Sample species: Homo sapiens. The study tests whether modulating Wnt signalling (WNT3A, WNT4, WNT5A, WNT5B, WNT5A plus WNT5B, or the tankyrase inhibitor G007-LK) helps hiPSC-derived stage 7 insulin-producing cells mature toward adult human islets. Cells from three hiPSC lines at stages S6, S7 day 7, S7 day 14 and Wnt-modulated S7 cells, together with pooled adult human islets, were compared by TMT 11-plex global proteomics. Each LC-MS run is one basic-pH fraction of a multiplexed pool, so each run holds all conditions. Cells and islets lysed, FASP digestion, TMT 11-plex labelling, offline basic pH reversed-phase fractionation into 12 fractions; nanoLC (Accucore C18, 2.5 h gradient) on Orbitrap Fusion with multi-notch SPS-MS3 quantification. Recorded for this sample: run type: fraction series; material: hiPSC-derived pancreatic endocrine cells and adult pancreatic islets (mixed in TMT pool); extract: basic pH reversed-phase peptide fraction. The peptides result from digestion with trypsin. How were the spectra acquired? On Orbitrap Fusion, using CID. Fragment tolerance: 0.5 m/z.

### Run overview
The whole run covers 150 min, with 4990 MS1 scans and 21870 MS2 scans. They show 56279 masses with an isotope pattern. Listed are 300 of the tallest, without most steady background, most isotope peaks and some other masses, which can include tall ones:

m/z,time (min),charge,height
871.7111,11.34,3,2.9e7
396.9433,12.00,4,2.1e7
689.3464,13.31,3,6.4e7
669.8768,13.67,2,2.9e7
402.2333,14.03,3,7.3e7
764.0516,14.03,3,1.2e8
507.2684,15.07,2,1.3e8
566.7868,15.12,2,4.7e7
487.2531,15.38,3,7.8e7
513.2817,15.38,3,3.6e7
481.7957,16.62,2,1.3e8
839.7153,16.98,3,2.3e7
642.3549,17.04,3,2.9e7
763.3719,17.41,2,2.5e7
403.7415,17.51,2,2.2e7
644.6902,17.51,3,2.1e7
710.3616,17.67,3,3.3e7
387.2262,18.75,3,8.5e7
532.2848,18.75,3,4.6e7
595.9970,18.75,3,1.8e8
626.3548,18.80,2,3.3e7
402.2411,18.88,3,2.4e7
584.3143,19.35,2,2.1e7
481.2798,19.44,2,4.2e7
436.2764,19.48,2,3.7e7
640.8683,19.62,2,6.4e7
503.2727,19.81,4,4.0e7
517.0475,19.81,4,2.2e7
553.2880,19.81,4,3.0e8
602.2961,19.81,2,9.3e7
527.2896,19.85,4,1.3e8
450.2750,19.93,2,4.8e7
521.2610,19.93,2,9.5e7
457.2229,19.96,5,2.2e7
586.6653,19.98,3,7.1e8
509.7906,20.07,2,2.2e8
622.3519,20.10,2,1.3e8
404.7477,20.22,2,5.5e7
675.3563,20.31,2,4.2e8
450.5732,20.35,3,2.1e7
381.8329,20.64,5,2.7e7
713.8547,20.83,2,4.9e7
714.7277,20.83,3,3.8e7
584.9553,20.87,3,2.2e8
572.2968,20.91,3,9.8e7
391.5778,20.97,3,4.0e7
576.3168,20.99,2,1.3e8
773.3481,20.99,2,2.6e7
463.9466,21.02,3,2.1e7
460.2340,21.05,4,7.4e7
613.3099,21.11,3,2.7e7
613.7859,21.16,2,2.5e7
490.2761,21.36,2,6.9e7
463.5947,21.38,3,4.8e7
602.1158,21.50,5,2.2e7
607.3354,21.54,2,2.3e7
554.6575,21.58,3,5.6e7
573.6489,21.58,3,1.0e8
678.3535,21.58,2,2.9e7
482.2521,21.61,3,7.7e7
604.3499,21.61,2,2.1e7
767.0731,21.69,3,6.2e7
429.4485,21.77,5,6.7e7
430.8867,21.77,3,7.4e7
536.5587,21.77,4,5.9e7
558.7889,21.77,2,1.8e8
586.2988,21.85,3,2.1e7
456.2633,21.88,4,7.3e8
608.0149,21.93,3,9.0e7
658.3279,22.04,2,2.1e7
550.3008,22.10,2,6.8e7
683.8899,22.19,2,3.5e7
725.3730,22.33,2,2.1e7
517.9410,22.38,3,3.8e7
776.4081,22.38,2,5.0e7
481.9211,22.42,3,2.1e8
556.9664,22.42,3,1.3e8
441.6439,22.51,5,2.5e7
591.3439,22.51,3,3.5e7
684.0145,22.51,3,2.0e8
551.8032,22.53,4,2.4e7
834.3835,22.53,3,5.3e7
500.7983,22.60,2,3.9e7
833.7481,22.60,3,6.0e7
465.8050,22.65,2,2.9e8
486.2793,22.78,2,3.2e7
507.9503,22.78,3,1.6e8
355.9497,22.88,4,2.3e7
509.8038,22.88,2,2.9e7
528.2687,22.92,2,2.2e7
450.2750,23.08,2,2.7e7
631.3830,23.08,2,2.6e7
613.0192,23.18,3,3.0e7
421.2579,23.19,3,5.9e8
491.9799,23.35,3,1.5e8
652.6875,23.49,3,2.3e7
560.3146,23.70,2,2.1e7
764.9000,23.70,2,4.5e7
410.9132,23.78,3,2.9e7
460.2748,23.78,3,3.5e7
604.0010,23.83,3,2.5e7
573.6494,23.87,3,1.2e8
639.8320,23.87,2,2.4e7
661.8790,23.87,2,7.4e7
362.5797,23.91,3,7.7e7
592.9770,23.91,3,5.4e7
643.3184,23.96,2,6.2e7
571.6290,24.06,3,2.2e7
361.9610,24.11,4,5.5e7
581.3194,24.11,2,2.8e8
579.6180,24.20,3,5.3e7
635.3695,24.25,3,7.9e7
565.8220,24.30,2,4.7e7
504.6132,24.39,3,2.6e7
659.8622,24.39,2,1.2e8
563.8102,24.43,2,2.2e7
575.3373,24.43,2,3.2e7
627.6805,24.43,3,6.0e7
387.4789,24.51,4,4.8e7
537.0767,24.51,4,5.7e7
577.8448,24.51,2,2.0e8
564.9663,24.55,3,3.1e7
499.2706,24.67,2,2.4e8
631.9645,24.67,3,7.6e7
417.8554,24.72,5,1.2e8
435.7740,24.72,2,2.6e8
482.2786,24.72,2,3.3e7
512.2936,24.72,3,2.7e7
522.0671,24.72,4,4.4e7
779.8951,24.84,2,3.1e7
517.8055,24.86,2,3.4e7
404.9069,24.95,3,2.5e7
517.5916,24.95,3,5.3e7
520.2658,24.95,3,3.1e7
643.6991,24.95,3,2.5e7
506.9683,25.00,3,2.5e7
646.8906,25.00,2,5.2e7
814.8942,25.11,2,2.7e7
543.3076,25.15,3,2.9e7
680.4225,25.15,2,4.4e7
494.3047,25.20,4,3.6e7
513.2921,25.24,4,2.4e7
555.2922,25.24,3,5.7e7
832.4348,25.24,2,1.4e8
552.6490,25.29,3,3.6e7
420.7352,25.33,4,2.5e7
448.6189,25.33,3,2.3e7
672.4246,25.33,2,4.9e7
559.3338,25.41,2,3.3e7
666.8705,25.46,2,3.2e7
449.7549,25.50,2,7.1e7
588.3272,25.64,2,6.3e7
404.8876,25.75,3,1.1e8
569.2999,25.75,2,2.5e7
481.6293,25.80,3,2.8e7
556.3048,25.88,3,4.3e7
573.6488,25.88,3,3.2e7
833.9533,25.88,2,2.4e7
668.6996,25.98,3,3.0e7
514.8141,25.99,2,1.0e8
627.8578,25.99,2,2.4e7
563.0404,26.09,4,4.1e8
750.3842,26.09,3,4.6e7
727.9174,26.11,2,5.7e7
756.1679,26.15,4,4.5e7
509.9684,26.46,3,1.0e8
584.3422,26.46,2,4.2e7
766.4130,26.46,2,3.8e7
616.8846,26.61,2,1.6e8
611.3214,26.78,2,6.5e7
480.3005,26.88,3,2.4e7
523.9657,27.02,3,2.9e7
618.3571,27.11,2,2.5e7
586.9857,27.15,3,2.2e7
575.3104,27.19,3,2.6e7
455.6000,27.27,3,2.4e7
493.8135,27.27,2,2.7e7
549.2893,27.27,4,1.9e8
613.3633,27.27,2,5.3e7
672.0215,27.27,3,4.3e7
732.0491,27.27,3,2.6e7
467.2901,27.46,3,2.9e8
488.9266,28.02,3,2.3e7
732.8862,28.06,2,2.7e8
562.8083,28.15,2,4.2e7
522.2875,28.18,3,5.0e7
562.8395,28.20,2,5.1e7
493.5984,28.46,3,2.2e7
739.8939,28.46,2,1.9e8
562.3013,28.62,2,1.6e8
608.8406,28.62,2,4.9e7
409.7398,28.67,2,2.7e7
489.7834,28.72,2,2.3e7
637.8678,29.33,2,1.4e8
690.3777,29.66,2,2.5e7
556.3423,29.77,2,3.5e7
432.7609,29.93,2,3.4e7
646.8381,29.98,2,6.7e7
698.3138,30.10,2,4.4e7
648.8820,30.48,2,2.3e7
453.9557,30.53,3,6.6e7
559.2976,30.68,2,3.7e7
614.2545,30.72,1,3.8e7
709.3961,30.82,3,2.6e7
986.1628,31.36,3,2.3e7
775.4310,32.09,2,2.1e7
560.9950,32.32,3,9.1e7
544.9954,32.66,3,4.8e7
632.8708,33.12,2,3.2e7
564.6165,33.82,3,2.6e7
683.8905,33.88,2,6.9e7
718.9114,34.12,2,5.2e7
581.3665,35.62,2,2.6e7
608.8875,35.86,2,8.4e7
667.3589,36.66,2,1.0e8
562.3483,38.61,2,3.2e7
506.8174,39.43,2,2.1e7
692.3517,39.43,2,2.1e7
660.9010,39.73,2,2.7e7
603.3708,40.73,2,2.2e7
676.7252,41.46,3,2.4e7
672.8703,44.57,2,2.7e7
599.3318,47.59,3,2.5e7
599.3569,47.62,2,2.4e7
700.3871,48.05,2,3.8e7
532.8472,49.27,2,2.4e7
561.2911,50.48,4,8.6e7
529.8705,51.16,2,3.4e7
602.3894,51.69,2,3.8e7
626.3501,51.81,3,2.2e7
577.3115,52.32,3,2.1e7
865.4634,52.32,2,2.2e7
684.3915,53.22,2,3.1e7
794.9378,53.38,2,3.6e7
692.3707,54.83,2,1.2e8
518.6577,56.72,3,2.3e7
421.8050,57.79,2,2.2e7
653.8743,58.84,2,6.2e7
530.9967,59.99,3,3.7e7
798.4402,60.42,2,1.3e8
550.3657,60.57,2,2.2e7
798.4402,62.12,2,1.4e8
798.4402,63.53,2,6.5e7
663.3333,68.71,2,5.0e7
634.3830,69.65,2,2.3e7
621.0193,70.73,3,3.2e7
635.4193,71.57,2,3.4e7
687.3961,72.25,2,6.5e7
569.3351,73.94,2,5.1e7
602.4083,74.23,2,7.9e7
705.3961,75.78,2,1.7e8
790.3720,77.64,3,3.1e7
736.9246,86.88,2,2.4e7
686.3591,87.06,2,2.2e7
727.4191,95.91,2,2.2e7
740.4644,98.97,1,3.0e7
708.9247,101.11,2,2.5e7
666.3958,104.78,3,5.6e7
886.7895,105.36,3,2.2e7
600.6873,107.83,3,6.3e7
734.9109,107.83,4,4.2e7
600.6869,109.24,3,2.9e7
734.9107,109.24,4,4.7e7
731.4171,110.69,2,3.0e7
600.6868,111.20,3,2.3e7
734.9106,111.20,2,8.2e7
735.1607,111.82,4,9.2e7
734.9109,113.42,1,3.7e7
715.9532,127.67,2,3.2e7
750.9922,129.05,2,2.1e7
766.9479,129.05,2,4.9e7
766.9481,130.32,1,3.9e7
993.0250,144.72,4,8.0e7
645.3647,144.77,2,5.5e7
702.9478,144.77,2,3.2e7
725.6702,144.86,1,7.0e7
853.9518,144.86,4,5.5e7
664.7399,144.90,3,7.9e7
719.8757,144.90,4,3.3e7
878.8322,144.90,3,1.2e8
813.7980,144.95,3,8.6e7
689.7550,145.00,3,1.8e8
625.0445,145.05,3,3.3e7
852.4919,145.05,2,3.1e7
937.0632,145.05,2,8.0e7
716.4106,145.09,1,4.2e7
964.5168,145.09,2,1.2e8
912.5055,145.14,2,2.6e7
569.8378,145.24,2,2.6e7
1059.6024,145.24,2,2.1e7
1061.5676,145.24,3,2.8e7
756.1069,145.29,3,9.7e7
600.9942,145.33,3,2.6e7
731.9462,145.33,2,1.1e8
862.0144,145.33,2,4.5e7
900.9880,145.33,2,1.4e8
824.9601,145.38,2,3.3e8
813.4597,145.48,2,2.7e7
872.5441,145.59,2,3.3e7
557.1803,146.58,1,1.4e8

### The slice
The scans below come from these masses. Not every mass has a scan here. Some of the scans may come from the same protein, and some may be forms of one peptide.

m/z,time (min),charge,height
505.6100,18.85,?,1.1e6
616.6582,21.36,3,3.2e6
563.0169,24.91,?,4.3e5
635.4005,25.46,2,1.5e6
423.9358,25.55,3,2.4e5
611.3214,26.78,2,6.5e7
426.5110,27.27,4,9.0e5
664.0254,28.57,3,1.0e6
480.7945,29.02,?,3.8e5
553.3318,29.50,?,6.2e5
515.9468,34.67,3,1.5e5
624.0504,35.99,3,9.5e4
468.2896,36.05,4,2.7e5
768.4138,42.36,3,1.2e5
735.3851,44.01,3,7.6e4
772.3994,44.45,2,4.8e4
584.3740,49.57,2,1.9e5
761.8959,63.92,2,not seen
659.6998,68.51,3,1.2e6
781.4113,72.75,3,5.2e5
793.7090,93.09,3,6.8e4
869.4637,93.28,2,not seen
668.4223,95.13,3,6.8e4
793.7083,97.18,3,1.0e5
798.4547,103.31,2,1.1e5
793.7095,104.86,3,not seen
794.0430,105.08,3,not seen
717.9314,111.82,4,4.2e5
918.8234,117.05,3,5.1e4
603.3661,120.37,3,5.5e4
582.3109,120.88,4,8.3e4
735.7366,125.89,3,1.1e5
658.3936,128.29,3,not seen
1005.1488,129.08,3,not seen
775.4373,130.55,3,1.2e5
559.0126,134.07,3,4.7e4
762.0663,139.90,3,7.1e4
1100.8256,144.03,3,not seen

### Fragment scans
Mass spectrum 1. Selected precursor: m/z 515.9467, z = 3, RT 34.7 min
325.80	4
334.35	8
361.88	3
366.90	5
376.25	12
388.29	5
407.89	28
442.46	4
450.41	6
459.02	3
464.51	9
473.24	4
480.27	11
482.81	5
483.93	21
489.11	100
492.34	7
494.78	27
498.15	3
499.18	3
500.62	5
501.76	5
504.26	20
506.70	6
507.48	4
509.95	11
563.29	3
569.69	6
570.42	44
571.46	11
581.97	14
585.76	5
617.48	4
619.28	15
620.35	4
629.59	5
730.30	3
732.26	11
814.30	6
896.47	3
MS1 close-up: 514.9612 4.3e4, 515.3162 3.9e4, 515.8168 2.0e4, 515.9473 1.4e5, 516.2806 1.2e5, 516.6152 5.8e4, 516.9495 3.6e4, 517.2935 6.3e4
Identified fragments:
376.25 → y3
504.26 → y4
619.28 → y5
732.26 → y6
366.90 → y6++
489.11 → y8++
442.46 → b2
570.42 → b3
334.35 → b4++
407.89 → b5++
464.51 → b6++
509.95 → parent-H2O+++
571.46 → b3 isotope
Best match: (tmt)-IVQPM(ox)IDQSNR - 99%
From: Putative homeobox protein Meis3-like 1 (MEIS3P1, A6NDR6) (or a close relative)

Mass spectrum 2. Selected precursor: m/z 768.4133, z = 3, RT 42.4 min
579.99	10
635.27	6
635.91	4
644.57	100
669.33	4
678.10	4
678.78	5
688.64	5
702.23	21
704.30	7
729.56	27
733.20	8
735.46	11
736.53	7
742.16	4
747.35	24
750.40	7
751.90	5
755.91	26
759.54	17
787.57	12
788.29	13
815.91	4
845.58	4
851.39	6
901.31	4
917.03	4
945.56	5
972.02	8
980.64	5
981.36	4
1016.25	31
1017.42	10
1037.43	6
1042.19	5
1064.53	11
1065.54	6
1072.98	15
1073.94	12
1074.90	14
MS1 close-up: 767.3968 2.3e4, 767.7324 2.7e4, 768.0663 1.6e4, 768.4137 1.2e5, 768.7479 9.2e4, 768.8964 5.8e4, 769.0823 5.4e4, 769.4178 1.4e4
Identified fragments:
579.99 → y8++
644.57 → y9++
702.23 → y10++
788.29 → y12++
845.58 → y13++
945.56 → y15++
729.56 → b5
1016.25 → b8
751.90 → b10++
815.91 → b11++
972.02 → b14++ or y16-H2O++
1017.42 → b8 isotope
Best match: (tmt)-LAAEDATN(deam)EK(tmt)QALQGER - 90%
From: Neurofilament light polypeptide (NEFL, P07196)

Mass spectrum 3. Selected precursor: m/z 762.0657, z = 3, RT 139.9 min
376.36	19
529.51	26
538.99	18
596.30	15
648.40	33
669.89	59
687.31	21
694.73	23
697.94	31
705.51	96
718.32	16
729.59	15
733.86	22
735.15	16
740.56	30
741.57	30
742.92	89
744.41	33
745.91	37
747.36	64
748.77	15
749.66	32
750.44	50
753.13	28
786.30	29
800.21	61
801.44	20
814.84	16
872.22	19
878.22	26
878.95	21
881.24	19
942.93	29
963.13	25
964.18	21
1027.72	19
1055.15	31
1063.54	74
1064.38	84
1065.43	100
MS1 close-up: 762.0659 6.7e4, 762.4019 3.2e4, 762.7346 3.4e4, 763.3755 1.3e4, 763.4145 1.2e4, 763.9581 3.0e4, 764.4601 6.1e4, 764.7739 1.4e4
Identified fragments:
376.36 → y1
800.21 → y4
749.66 → y10++
878.22 → y13++
942.93 → y14++
687.31 → b5
786.30 → b6
742.92 → b12++
881.24 → b14++
733.86 → b12-H2O++
Best match: (tmt)-GIEGTVPYVTTDYNFK(tmt) with a sodium ion in place of a proton (+21.982 Da) (unlocalised) - 30%; else something else - 70%
From: Polynucleotide 5'-hydroxyl-kinase NOL9 (NOL9, Q5SY16), if the peptide is right

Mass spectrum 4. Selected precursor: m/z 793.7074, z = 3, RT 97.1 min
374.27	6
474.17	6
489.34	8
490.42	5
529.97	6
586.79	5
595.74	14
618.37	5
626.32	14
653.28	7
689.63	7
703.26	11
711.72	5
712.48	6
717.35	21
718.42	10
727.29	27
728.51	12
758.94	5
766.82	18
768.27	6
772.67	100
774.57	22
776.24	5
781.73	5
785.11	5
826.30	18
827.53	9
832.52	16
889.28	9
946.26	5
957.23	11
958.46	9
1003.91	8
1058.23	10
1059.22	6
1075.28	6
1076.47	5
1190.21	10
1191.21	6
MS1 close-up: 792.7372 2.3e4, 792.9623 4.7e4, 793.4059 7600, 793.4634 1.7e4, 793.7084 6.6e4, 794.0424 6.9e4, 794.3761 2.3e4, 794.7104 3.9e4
Identified fragments:
374.27 → y3
626.32 → y5
727.29 → y6
826.30 → y7
957.23 → y8
529.97 → y9++
774.57 → y13++
618.37 → b3
717.35 → b4
889.28 → b6
1075.28 → b7
711.72 → b10++
768.27 → b11-H2O++
595.74 → y10++ or b8++
703.26 → b10-H2O++ or b10-NH3++
718.42 → b4 isotope
1076.47 → b7 isotope
Best match: (tmt)-IM(ox)QVN(deam)GWDMTMVTHDQAR - 98%
From: Tax1-binding protein 3 (TAX1BP3, O14907)

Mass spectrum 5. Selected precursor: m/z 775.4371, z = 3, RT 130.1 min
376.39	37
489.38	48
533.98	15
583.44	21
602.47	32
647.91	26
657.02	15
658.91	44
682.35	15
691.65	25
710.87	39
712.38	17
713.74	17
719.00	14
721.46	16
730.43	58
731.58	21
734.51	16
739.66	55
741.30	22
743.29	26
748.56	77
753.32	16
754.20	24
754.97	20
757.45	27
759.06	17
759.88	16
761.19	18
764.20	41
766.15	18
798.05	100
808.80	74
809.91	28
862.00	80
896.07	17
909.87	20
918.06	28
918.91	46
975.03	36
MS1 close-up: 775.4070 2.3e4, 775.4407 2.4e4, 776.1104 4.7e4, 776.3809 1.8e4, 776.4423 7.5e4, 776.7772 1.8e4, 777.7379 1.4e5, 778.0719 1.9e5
Identified fragments:
376.39 → y1
489.38 → y2
602.47 → y3
730.43 → y4
721.46 → b4
583.44 → b7++
647.91 → b8++
691.65 → b9++
748.56 → b10++
798.05 → b11++
862.00 → b12++
918.91 → b13++
975.03 → b14++
682.35 → b9-H2O++
731.58 → y4 isotope
Best match: (tmt)-LLQHEWEESNVQILK(tmt) - 99%
From: Zinc finger C3H1 domain-containing protein (ZFC3H1, O60293)

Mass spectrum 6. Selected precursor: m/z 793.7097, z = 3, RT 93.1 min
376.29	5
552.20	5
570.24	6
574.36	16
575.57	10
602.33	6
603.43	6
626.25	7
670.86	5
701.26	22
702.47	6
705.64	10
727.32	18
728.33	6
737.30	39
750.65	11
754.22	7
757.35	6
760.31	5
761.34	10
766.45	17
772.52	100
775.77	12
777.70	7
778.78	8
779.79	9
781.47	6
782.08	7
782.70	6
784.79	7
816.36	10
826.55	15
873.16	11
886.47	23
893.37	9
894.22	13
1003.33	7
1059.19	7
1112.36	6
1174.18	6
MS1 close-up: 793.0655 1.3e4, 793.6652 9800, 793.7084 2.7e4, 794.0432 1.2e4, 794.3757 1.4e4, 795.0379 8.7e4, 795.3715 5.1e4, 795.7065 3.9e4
Identified fragments:
626.25 → y5
727.32 → y6
602.33 → b3
701.26 → b4
816.36 → b5
873.16 → b6
1003.33 → b15++
574.36 → a3
826.55 → y7 or b12++
728.33 → y6 isotope
Best match: (tmt)-IMQVN(deam)GWDM(ox)TMVTHDQAR - 65%; else (tmt)-IMQVN(deam)GWDMTM(ox)VTHDQAR - 30%
From: Tax1-binding protein 3 (TAX1BP3, O14907)

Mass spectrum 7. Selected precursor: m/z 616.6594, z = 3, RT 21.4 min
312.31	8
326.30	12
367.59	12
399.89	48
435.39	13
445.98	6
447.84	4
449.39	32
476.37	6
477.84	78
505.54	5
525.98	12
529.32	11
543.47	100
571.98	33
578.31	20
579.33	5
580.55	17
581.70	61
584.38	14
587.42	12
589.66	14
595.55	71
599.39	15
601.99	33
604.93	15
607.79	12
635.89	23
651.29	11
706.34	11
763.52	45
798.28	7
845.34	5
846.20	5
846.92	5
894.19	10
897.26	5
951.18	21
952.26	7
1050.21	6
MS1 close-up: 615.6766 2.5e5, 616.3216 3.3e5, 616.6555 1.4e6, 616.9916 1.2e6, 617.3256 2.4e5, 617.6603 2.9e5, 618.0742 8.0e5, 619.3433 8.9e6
Identified fragments:
578.31 → y3
706.34 → y4
763.52 → y5
447.84 → y6++
476.37 → y7++
525.98 → y8++
599.39 → y9++
651.29 → b4
326.30 → b4++
798.28 → b5
399.89 → b5++
897.26 → b6
449.39 → b6++
477.84 → b7++
543.47 → b8++
571.98 → b9++
635.89 → b10++
581.70 → b12+++
579.33 → y3 isotope
Best match: (tmt)-HQGVM(ox)VGMGQK(tmt)DS - 90%
From: Actin, cytoplasmic 1 (ACTB, P60709) (or a close relative)

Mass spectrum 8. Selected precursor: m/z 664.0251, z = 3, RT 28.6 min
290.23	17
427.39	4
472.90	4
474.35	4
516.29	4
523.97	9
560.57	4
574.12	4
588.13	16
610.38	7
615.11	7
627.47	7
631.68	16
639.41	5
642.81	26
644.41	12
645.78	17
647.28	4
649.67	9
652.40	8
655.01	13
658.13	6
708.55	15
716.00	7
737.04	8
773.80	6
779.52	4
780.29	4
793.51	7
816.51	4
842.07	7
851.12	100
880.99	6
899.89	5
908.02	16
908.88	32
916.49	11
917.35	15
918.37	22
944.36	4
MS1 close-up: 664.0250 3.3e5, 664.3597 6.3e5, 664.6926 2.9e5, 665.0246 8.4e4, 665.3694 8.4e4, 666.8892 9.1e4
Identified fragments: -
Best match: unidentified

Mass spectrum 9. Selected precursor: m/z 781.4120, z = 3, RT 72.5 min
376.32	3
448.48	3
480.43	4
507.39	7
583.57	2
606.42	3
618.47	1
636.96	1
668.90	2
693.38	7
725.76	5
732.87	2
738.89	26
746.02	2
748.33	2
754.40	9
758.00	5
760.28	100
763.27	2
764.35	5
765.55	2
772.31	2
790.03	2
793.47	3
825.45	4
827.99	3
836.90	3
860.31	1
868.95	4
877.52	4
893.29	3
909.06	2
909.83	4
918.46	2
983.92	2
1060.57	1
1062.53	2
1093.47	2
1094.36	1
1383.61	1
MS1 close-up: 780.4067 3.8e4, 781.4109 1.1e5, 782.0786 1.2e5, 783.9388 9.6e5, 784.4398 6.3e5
Identified fragments:
376.32 → y1
507.39 → y2
606.42 → y3
693.38 → y4
764.35 → y5
1383.61 → y10
480.43 → b6++
668.90 → b9++
725.76 → b10++
790.03 → b11++
825.45 → b12++
868.95 → b13++
765.55 → y5 isotope
Best match: (tmt)-TIRPM(ox)DM(ox)ETIEASVMK(tmt) - 99%
From: Pyruvate dehydrogenase E1 component subunit beta, mitochondrial (PDHB, P11177)

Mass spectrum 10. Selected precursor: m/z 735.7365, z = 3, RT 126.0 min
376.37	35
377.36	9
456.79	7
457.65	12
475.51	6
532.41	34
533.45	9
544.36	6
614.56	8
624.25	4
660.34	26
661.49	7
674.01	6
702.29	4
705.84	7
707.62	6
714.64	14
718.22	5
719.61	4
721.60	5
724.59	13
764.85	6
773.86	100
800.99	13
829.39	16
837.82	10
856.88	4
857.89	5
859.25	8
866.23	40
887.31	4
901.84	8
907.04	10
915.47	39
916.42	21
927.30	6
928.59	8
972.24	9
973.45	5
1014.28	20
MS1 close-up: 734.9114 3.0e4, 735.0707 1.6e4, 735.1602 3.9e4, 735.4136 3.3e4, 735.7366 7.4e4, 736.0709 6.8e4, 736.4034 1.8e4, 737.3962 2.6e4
Identified fragments:
376.37 → y1
475.51 → y2
532.41 → y3
660.34 → y4
674.01 → y10++
859.25 → b7
544.36 → b9++
624.25 → b10++
773.86 → b13++
837.82 → b14++
866.23 → b15++
915.47 → b16++
714.64 → y11-H2O++
856.88 → b15-H2O++
377.36 → y1 isotope
533.45 → y3 isotope
661.49 → y4 isotope
Best match: (tmt)-ADLSGSVLDC(cam)ANLQGVK(tmt) - 99%
From: BTB/POZ domain-containing protein KCTD9 (KCTD9, Q7L273)

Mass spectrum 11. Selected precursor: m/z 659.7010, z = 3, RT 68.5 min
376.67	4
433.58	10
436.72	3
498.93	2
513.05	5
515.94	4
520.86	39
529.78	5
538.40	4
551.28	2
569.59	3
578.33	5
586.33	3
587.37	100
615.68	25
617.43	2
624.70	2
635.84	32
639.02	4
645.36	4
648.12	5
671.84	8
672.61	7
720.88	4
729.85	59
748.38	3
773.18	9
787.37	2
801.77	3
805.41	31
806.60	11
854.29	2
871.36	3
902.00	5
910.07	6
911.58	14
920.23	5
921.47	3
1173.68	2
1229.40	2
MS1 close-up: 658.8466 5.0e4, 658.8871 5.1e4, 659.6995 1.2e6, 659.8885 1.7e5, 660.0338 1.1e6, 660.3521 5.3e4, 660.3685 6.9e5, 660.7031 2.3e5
Identified fragments:
376.67 → y1
433.58 → y2
635.84 → y4
805.41 → y6
748.38 → y12++
671.84 → b4
436.72 → b6++
529.78 → b7++
615.68 → b9++
729.85 → b11++
773.18 → b12++
801.77 → b13++
806.60 → y6 isotope
Best match: (tmt)-RPTSISWDGLDSGK(tmt) - 99%
From: Phosphatidylethanolamine-binding protein 1 (PEBP1, P30086)

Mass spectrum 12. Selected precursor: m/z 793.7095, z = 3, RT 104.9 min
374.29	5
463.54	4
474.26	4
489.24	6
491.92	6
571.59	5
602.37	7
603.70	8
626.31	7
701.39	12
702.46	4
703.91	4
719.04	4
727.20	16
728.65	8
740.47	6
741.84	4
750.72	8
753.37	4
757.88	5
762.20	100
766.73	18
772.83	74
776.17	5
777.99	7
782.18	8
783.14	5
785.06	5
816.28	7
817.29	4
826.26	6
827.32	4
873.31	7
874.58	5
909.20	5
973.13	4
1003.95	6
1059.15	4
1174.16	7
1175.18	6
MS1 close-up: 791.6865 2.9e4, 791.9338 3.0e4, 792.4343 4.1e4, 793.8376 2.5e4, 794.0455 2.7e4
The same precursor as scan 4, but 8 min later. A modification may sit on another residue here, which would move the fragments between the two sites. Shared peaks include that scan's y5, y6 and y7.
Identified fragments:
489.24 → y4
626.31 → y5
727.20 → y6
826.26 → y7
603.70 → y10++
782.18 → y13++
474.26 → b2
602.37 → b3
701.39 → b4
816.28 → b5
873.31 → b6
703.91 → b10++
702.46 → b4 isotope
817.29 → b5 isotope
827.32 → y7 isotope
Best match: (tmt)-IMQVN(deam)GWDMTM(ox)VTHDQAR - 55%; else (tmt)-IMQVN(deam)GWDM(ox)TMVTHDQAR - 40%
From: Tax1-binding protein 3 (TAX1BP3, O14907)

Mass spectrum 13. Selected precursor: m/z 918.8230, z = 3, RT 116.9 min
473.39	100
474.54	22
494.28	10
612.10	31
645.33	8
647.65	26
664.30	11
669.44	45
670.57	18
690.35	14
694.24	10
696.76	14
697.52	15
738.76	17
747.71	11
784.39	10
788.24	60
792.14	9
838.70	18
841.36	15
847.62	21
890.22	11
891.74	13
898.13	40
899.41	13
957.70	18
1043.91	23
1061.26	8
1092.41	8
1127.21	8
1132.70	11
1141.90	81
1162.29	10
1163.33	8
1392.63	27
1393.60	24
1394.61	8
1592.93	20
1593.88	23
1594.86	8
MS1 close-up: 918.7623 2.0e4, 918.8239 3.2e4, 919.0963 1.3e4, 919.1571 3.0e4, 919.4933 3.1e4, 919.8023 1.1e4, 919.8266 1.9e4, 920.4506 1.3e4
Identified fragments:
473.39 → y2
669.44 → y4
784.39 → y5
841.36 → y6
898.13 → y7
494.28 → b2
664.30 → b4
612.10 → b9++
1392.63 → b11
696.76 → b11++
747.71 → b12++
1592.93 → b13
847.62 → b14++
957.70 → b16++
1043.91 → b18++
1092.41 → b19++
1141.90 → b20++
788.24 → b13-H2O++
1132.70 → b20-H2O++
474.54 → y2 isotope
670.57 → y4 isotope
1393.60 → b11 isotope
1593.88 → b13 isotope
Best match: (tmt)-YTAVQQGNMAVTVTYGGDPVPK(tmt) - 99%
From: Filamin-C (FLNC, Q14315)

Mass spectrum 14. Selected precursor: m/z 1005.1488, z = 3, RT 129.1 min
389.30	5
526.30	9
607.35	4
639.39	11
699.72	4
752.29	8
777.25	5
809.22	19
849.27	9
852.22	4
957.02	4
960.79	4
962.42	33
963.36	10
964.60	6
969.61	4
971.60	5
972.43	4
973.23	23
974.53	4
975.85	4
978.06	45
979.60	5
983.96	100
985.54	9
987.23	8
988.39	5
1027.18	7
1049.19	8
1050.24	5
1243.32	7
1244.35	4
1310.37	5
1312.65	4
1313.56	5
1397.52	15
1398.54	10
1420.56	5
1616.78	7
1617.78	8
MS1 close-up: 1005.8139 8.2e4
Identified fragments:
389.30 → y3
526.30 → y4
639.39 → y5
752.29 → y6
1027.18 → y8
1243.32 → y10
1616.78 → y13
809.22 → y13++
852.22 → y14++
607.35 → b3
849.27 → b5
962.42 → b6
1310.37 → b9
1397.52 → b10
963.36 → b6 isotope
1398.54 → b10 isotope
1617.78 → y13 isotope
Best match: (tmt)-TYINQLSM(ox)NSPEM(ox)SEC(cam)DILHTLR - 99%
From: E3 ubiquitin-protein ligase UBR4 (UBR4, Q5T4S7)

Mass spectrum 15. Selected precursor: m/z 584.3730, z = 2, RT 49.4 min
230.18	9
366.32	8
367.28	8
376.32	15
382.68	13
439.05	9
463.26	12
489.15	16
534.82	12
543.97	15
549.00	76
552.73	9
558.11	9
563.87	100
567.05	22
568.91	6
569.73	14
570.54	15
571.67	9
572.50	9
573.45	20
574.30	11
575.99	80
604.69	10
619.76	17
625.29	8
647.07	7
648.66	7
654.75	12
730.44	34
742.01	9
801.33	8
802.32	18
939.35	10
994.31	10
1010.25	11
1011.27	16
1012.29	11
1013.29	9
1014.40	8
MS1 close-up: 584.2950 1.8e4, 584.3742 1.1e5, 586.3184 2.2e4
Identified fragments:
801.33 → y7
Best match: (tmt)-HTLLSLVR - 60%; else something else - 40%
From: E3 ubiquitin-protein ligase UBR4 (UBR4, Q5T4S7), if the peptide is right

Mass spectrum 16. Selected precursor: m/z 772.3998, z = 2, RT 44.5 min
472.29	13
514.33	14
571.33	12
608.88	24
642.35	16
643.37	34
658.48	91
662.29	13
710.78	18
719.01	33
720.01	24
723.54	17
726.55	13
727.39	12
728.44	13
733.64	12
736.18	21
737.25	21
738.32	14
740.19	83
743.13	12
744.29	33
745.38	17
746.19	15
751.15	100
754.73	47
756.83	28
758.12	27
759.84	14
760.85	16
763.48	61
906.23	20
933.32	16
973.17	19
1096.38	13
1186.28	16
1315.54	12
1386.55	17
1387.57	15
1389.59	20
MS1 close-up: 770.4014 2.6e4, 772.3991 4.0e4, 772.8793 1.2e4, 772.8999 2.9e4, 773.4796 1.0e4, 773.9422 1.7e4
Identified fragments:
973.17 → y7
1186.28 → y9
472.29 → b2
571.33 → b3
642.35 → b4
933.32 → b6
1096.38 → b7
763.48 → parent-H2O++
Best match: (tmt)-QNVAYQYLC(cam)R - 90%
From: Ras GTPase-activating-like protein IQGAP3 (IQGAP3, Q86VI3)

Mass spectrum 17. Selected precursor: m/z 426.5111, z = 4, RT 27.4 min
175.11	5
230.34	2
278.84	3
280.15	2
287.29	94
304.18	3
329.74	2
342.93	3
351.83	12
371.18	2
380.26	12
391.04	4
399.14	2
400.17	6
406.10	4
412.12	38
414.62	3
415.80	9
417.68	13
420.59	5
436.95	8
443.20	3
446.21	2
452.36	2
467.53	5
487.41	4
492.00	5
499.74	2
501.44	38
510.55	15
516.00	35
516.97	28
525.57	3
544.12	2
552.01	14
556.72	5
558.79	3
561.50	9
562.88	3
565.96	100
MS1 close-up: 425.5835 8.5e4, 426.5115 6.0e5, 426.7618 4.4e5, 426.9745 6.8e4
Identified fragments:
175.11 → y1
304.18 → y2
287.29 → y4++
351.83 → y5++
558.79 → y9++
380.26 → b3++
501.44 → b5++
565.96 → b6++
510.55 → b9+++
Best match: (tmt)-K(tmt)ATIEELRER - 99%
From: E3 ubiquitin-protein ligase UHRF2 (UHRF2, Q96PU4)

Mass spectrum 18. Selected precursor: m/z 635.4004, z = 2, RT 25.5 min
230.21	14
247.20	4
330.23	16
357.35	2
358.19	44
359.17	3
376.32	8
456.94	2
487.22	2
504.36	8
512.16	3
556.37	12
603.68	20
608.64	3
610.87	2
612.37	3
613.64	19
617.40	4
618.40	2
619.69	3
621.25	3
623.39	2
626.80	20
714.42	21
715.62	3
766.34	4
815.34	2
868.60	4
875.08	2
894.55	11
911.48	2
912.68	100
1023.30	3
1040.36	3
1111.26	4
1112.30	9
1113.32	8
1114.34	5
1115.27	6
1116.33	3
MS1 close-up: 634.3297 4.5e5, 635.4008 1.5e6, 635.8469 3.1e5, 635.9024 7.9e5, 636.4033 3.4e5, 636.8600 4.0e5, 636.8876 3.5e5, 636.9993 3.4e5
Identified fragments:
376.32 → y1
504.36 → y2
617.40 → y3
714.42 → y4
912.68 → y6
456.94 → y6++
358.19 → b1
556.37 → b3
766.34 → b5
894.55 → b6
330.23 → a1
715.62 → y4 isotope
Best match: (tmt)-QPTPIQK(tmt) - 99%
From: Probable ATP-dependent RNA helicase DDX27 (DDX27, Q96GQ7)

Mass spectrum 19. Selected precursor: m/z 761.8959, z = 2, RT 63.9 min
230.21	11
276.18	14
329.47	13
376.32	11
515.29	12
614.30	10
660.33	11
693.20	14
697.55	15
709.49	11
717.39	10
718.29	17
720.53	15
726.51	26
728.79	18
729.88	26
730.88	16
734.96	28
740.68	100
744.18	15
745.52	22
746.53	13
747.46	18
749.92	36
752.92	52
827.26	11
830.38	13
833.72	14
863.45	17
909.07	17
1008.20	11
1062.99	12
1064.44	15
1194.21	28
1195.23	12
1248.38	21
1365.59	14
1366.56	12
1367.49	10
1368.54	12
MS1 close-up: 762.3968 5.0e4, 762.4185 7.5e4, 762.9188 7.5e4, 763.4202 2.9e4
Identified fragments:
693.20 → y5
909.07 → y7
1008.20 → y8
1194.21 → y9
515.29 → b2
614.30 → b3
830.38 → b5
752.92 → parent-H2O++
1195.23 → y9 isotope
Best match: (tmt)-VWVSENFQER - 90%
From: Transformation/transcription domain-associated protein (TRRAP, Q9Y4A5)

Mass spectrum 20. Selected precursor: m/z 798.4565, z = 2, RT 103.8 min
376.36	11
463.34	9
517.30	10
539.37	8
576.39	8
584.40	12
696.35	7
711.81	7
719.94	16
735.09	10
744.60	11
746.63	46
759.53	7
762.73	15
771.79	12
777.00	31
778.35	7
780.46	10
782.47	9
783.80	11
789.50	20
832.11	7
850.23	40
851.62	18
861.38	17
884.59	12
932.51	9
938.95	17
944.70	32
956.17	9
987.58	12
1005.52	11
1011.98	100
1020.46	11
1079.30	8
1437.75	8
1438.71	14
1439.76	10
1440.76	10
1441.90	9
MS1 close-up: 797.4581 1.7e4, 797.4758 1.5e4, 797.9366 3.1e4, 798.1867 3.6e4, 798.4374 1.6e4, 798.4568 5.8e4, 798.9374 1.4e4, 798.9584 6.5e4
Identified fragments:
376.36 → y1
463.34 → y2
576.39 → y3
746.63 → y5
861.38 → y6
932.51 → y7
1079.30 → y8
517.30 → b3
735.09 → b5
850.23 → b6
1020.46 → b8
832.11 → b6-H2O
789.50 → parent-H2O++
Best match: (tmt)-SAEFADGLLSK(tmt) - 99%
From: Ligand-dependent nuclear receptor corepressor-like protein (LCORL, Q8N3X6)

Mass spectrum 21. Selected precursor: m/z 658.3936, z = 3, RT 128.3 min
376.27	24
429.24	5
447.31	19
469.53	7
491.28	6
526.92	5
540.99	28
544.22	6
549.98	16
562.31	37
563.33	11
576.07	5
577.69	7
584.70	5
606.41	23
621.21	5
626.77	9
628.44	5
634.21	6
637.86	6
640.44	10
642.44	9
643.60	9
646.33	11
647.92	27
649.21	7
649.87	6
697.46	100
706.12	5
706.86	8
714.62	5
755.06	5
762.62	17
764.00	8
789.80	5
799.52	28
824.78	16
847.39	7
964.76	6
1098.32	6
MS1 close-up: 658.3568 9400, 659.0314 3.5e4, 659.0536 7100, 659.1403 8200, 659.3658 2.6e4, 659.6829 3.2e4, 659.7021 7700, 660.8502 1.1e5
Identified fragments:
376.27 → y1
447.31 → y2
562.31 → y3
762.62 → y5
549.98 → b8++
606.41 → b9++
764.00 → b12++
799.52 → b13++
491.28 → b7-H2O++
540.99 → b8-H2O++
647.92 → b10-H2O++
697.46 → b11-H2O++
755.06 → b12-H2O++
563.33 → y3 isotope
Best match: (tmt)-IQIGQETVITVDAK(tmt) - 90%
From: Filamin-C (FLNC, Q14315)

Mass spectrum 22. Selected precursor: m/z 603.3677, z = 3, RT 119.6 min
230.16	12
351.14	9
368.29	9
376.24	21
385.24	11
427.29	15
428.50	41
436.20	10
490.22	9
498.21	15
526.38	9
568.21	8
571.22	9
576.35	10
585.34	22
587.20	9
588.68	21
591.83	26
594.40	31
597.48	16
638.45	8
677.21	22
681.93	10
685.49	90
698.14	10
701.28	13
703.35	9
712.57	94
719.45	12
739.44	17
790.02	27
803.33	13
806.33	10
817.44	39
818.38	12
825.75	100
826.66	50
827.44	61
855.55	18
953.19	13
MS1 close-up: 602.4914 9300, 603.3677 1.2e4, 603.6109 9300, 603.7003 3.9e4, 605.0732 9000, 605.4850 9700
Identified fragments:
385.24 → y3
855.55 → y5
428.50 → y5++
739.44 → y10++
677.21 → b4
953.19 → b6
712.57 → b8++
817.44 → b10++
806.33 → b5-H2O
703.35 → b8-H2O++
597.48 → parent-H2O+++
Best match: (tmt)-TFQAFELK(tmt)PLR - 98%
From: Zinc finger C3H1 domain-containing protein (ZFC3H1, O60293)

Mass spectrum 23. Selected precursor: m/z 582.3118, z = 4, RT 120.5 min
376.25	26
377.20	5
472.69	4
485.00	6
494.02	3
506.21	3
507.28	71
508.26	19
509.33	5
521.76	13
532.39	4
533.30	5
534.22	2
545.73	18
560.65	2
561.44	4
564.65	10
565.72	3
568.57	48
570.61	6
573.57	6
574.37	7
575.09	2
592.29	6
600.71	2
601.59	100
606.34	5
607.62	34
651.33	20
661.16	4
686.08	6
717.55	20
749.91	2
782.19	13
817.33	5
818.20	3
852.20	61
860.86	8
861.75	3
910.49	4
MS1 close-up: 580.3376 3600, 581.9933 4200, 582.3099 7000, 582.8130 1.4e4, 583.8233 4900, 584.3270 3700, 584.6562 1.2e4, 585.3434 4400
Against scan 9, this peptide measures about 16.00 Da lighter. The peaks in common include scan 9's y1, y2 and y3. Shifted by that mass, divided by the ion's charge: scan 9's b10++ to 717.55, b11++ to 782.19, b13++ to 860.86.
Identified fragments:
376.25 → y1
507.28 → y2
606.34 → y3
749.91 → y11++
717.55 → b10++
782.19 → b11++
860.86 → b13++
910.49 → b14++
377.20 → y1 isotope
508.26 → y2 isotope
Best match: (tmt)-TIRPMDM(ox)ETIEASVMK(tmt) - 80%; else (tmt)-TIRPM(ox)DMETIEASVMK(tmt) - 15%
From: Pyruvate dehydrogenase E1 component subunit beta, mitochondrial (PDHB, P11177)

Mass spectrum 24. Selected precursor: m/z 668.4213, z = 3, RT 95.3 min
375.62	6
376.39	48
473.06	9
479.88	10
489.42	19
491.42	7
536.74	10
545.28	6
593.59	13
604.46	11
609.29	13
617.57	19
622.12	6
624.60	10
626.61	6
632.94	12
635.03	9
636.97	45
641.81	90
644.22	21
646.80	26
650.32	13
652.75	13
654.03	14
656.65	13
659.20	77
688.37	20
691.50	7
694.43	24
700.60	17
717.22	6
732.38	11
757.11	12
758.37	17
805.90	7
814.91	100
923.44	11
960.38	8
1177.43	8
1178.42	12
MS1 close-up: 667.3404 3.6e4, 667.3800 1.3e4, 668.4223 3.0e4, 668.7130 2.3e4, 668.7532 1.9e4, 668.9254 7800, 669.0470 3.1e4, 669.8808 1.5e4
Identified fragments:
376.39 → y1
491.42 → y2
604.46 → y3
479.88 → b5++
536.74 → b6++
593.59 → b7++
644.22 → b8++
757.11 → b10++
814.91 → b11++
635.03 → b8-H2O++
691.50 → b9-H2O++
Best match: (tmt)-K(tmt)AVSNINTLLDK(tmt) - 99%
From: E3 ubiquitin-protein ligase UBR4 (UBR4, Q5T4S7)

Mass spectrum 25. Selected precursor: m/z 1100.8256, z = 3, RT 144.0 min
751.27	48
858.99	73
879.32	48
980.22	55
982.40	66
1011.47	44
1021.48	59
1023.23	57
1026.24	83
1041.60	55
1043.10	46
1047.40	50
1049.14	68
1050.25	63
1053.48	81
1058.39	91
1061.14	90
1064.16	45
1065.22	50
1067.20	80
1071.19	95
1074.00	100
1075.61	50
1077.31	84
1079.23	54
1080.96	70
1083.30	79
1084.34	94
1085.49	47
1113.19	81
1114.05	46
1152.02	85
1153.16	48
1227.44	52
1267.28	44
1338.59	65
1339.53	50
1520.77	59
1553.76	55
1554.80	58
Identified fragments:
751.27 → y6
879.32 → y7
1026.24 → y8
1113.19 → y9
1023.23 → b8
1267.28 → b10
1338.59 → b11
858.99 → b14++
1114.05 → y9 isotope
1339.53 → b11 isotope
Best match: (tmt)-GQEAGGFFEDASQYDENLSFQDM(ox)NLSR - 85%; else something else - 15%
From: Probable ATP-dependent RNA helicase DDX27 (DDX27, Q96GQ7)

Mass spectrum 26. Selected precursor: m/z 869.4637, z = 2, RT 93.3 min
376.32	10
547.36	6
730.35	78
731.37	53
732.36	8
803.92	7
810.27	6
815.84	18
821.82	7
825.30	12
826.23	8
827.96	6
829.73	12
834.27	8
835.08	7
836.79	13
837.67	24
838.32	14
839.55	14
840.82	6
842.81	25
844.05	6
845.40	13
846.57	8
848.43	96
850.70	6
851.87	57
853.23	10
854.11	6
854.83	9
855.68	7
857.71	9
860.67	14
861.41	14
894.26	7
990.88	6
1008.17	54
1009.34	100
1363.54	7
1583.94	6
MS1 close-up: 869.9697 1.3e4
Identified fragments:
376.32 → y1
730.35 → y5
845.40 → y6
1008.17 → b6
860.67 → parent-H2O++
861.41 → parent-NH3++
846.57 → y6 isotope
Best match: (tmt)-LC(cam)NFEDPSGLK(tmt) - 85%; else something else - 15%
From: BTB/POZ domain-containing protein KCTD9 (KCTD9, Q7L273)

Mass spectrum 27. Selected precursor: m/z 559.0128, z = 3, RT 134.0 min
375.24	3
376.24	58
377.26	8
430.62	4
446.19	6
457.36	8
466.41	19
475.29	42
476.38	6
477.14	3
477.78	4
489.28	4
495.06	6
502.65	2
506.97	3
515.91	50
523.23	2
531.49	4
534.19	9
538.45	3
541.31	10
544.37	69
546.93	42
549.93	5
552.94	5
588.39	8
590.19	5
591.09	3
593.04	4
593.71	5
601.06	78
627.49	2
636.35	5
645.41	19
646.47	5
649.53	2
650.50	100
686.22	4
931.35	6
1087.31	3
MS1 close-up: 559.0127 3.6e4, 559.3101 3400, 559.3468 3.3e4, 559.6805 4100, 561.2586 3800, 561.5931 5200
Identified fragments:
376.24 → y1
475.29 → y2
588.39 → y3
645.41 → y4
931.35 → b7
466.41 → b7++
515.91 → b8++
544.37 → b9++
601.06 → b10++
650.50 → b11++
627.49 → y4-H2O
476.38 → y2 isotope
646.47 → y4 isotope
Best match: (tmt)-M(ox)LLGAEAVGLVK(tmt) - 99%
From: Anoctamin-10 (ANO10, Q9NW15)

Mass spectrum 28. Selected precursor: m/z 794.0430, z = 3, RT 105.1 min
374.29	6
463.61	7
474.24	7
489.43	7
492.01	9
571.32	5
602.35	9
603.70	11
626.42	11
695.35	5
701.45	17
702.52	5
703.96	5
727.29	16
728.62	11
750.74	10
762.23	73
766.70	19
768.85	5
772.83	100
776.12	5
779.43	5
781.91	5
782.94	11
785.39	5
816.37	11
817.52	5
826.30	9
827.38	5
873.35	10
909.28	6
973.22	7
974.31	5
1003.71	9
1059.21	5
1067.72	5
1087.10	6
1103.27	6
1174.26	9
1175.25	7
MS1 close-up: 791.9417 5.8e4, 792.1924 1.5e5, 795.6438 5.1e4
Identified fragments:
374.29 → y3
626.42 → y5
727.29 → y6
826.30 → y7
973.22 → y8
603.70 → y10++
474.24 → b2
602.35 → b3
701.45 → b4
816.37 → b5
873.35 → b6
703.96 → b10++
1003.71 → b15++
1067.72 → b16++
1103.27 → b17++
702.52 → b4 isotope
817.52 → b5 isotope
827.38 → y7 isotope
974.31 → y8 isotope
Best match: (tmt)-IMQVN(deam)GWDMTM(ox)VTHDQAR picked at isotope +1 - 90%
From: Tax1-binding protein 3 (TAX1BP3, O14907)

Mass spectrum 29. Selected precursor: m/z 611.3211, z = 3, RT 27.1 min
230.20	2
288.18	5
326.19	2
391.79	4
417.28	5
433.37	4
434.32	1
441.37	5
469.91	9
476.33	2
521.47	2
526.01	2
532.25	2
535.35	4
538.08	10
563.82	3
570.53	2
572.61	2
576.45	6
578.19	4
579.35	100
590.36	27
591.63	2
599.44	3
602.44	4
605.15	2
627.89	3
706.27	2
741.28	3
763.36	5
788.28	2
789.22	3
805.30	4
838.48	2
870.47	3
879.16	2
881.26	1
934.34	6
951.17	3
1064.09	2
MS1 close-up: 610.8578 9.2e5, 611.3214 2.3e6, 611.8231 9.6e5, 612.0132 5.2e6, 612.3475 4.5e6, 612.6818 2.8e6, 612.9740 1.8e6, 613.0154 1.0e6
Against scan 7, the neutral mass is about 16.01 Da lighter. Recurring here: scan 7's b4++, y3 and y5. Moved by the same mass, divided by the ion's charge: scan 7's b5++ to 391.79, b6++ to 441.37, b7++ to 469.91, b9++ to 563.82, b10++ to 627.89.
Identified fragments:
578.19 → y3
763.36 → y5
951.17 → y7
326.19 → b4++
391.79 → b5++
441.37 → b6++
469.91 → b7++
563.82 → b9++
627.89 → b10++
538.08 → b11+++
934.34 → y7-NH3
Best match: (tmt)-HQGVMVGMGQK(tmt)DS - 99%
From: Actin, cytoplasmic 1 (ACTB, P60709) (or a close relative)

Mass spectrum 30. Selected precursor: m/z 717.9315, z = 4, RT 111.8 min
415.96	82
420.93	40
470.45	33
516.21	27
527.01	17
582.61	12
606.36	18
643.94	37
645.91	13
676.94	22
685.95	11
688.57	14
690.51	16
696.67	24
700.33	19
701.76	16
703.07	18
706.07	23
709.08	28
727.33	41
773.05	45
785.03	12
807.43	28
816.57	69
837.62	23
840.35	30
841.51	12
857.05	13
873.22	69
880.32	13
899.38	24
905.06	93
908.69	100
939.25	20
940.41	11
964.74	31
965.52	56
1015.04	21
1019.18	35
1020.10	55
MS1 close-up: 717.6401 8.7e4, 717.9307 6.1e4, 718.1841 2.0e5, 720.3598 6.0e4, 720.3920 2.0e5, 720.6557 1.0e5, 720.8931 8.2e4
Identified fragments:
415.96 → y5++
773.05 → y10++
816.57 → y11++
873.22 → y12++
582.61 → y12+++
908.69 → y13++
965.52 → y14++
643.94 → y14+++
1015.04 → y15++
676.94 → y15+++
785.03 → y18+++
837.62 → y20+++
516.21 → b3
727.33 → b5
840.35 → b6
700.33 → y4-NH3
841.51 → b6 isotope
Best match: (tmt)-QASPNIVIALSGNK(tmt)ADLANK(tmt)R picked at isotope +1 - 95%
From: Ras-related protein Rab-5A (RAB5A, P20339)

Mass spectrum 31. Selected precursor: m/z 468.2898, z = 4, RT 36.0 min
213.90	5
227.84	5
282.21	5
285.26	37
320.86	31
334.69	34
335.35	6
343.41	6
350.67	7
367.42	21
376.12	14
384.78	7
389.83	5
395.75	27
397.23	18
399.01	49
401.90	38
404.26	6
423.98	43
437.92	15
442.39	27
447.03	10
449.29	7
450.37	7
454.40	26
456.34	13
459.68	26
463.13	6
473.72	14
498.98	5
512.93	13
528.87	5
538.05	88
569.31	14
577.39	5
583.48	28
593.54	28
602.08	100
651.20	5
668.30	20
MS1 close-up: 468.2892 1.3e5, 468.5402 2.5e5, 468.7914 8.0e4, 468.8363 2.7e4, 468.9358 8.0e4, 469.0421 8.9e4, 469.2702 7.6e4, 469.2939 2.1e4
Identified fragments:
376.12 → y1
367.42 → y2++
423.98 → y3++
538.05 → y5++
602.08 → y6++
401.90 → y6+++
227.84 → b2++
285.26 → b3++
668.30 → b4
334.69 → b4++
399.01 → b5++
463.13 → b6++
512.93 → b7++
454.40 → b2 or b6-H2O++
569.31 → b3 or b8++
Best match: (tmt)-SHDVQEVLK(tmt)K(tmt) - 99%
From: RNA-binding protein 27 (RBM27, Q9P2N5)

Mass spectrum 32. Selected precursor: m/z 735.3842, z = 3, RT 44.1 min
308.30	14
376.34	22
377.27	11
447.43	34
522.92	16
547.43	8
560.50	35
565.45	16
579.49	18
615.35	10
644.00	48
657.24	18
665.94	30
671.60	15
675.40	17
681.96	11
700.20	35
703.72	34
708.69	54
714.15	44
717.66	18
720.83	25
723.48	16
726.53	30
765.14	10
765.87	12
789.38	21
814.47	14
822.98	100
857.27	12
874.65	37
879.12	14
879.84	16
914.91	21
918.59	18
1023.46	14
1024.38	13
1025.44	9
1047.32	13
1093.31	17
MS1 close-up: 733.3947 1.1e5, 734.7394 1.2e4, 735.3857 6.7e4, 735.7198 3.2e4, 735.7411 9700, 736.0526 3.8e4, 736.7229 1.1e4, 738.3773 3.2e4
Identified fragments:
376.34 → y1
447.43 → y2
560.50 → y3
675.40 → y4
918.59 → y6
615.35 → b4
308.30 → b4++
522.92 → b9++
579.49 → b10++
644.00 → b11++
708.69 → b12++
822.98 → b14++
879.84 → b15++
914.91 → b16++
726.53 → b6-NH3
Best match: (tmt)-RGGDAGM(ox)PGIEENDLAK(tmt) - 85%; else (tmt)-RGGDAGMP(ox)GIEENDLAK(tmt) - 15%
From: Protein GOLM2 (GOLM2, Q6P4E1)

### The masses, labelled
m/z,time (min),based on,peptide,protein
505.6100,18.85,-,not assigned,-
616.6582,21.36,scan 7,(tmt)-HQGVM(ox)VGMGQK(tmt)DS,ACTB (or a close relative)
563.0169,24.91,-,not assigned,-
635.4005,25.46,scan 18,(tmt)-QPTPIQK(tmt),DDX27
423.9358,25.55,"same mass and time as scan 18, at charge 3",(tmt)-QPTPIQK(tmt),DDX27
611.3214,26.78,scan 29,(tmt)-HQGVMVGMGQK(tmt)DS,ACTB (or a close relative)
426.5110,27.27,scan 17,(tmt)-K(tmt)ATIEELRER,UHRF2
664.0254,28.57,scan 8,not assigned,-
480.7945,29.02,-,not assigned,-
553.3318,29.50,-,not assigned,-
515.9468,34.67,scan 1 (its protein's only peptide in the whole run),(tmt)-IVQPM(ox)IDQSNR,MEIS3P1 (or a close relative) (rests on one peptide)
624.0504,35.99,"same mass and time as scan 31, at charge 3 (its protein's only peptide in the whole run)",(tmt)-SHDVQEVLK(tmt)K(tmt),RBM27 (rests on one peptide)
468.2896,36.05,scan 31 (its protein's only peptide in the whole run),(tmt)-SHDVQEVLK(tmt)K(tmt),RBM27 (rests on one peptide)
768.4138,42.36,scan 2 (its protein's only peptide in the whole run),(tmt)-LAAEDATN(deam)EK(tmt)QALQGER,NEFL (rests on one peptide)
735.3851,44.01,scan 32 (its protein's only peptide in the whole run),(tmt)-RGGDAGM(ox)PGIEENDLAK(tmt) (site uncertain),GOLM2 (rests on one peptide)
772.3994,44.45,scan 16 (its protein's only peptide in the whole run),(tmt)-QNVAYQYLC(cam)R,IQGAP3 (rests on one peptide)
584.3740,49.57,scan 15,(tmt)-HTLLSLVR (uncertain),"UBR4, if the peptide is right"
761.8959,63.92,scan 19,(tmt)-VWVSENFQER,TRRAP
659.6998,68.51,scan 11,(tmt)-RPTSISWDGLDSGK(tmt),PEBP1
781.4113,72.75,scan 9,(tmt)-TIRPM(ox)DM(ox)ETIEASVMK(tmt),PDHB
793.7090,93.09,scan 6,(tmt)-IMQVN(deam)GWDM(ox)TMVTHDQAR (site uncertain),TAX1BP3
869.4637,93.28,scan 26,(tmt)-LC(cam)NFEDPSGLK(tmt),KCTD9
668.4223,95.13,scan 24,(tmt)-K(tmt)AVSNINTLLDK(tmt),UBR4
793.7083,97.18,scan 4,(tmt)-IM(ox)QVN(deam)GWDMTMVTHDQAR,TAX1BP3
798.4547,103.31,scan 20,(tmt)-SAEFADGLLSK(tmt),LCORL
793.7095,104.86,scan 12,(tmt)-IMQVN(deam)GWDMTM(ox)VTHDQAR (site uncertain),TAX1BP3
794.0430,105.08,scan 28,(tmt)-IMQVN(deam)GWDMTM(ox)VTHDQAR picked at isotope +1,TAX1BP3
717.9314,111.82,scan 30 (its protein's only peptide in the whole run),(tmt)-QASPNIVIALSGNK(tmt)ADLANK(tmt)R picked at isotope +1,RAB5A (rests on one peptide)
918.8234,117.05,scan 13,(tmt)-YTAVQQGNMAVTVTYGGDPVPK(tmt),FLNC
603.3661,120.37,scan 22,(tmt)-TFQAFELK(tmt)PLR,ZFC3H1
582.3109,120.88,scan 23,(tmt)-TIRPMDM(ox)ETIEASVMK(tmt) (site uncertain),PDHB
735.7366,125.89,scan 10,(tmt)-ADLSGSVLDC(cam)ANLQGVK(tmt),KCTD9
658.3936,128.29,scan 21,(tmt)-IQIGQETVITVDAK(tmt),FLNC
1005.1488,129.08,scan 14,(tmt)-TYINQLSM(ox)NSPEM(ox)SEC(cam)DILHTLR,UBR4
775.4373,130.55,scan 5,(tmt)-LLQHEWEESNVQILK(tmt),ZFC3H1
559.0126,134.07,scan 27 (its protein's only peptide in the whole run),(tmt)-M(ox)LLGAEAVGLVK(tmt),ANO10 (rests on one peptide)
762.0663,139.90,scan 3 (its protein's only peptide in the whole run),"(tmt)-GIEGTVPYVTTDYNFK(tmt) plus a sodium ion in place of a proton (+21.982 Da), site not determined (only a guess)","NOL9, if the peptide is right (rests on one peptide)"
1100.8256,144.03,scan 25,(tmt)-GQEAGGFFEDASQYDENLSFQDM(ox)NLSR,DDX27

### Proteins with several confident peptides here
- Scans 5 and 22: 2 peptides of Zinc finger C3H1 domain-containing protein (ZFC3H1, O60293). These scans cover residues 295-305 and 1877-1891 of its 1989 residues.
- Scans 10 and 26: 2 peptides of BTB/POZ domain-containing protein KCTD9 (KCTD9, Q7L273). These scans cover residues 263-279 and 292-302 of its 389 residues.
- Scans 13 and 21: 2 peptides of Filamin-C (FLNC, Q14315). These scans cover residues 932-953 and 1658-1671 of its 2725 residues.
- Scans 14 and 24: 2 peptides of E3 ubiquitin-protein ligase UBR4 (UBR4, Q5T4S7). These scans cover residues 1018-1040 and 3734-3745 of its 5183 residues. Scan 15 may belong here too.
- Scans 18 and 25: 2 peptides of Probable ATP-dependent RNA helicase DDX27 (DDX27, Q96GQ7). These scans cover residues 170-196 and 209-215 of its 765 residues.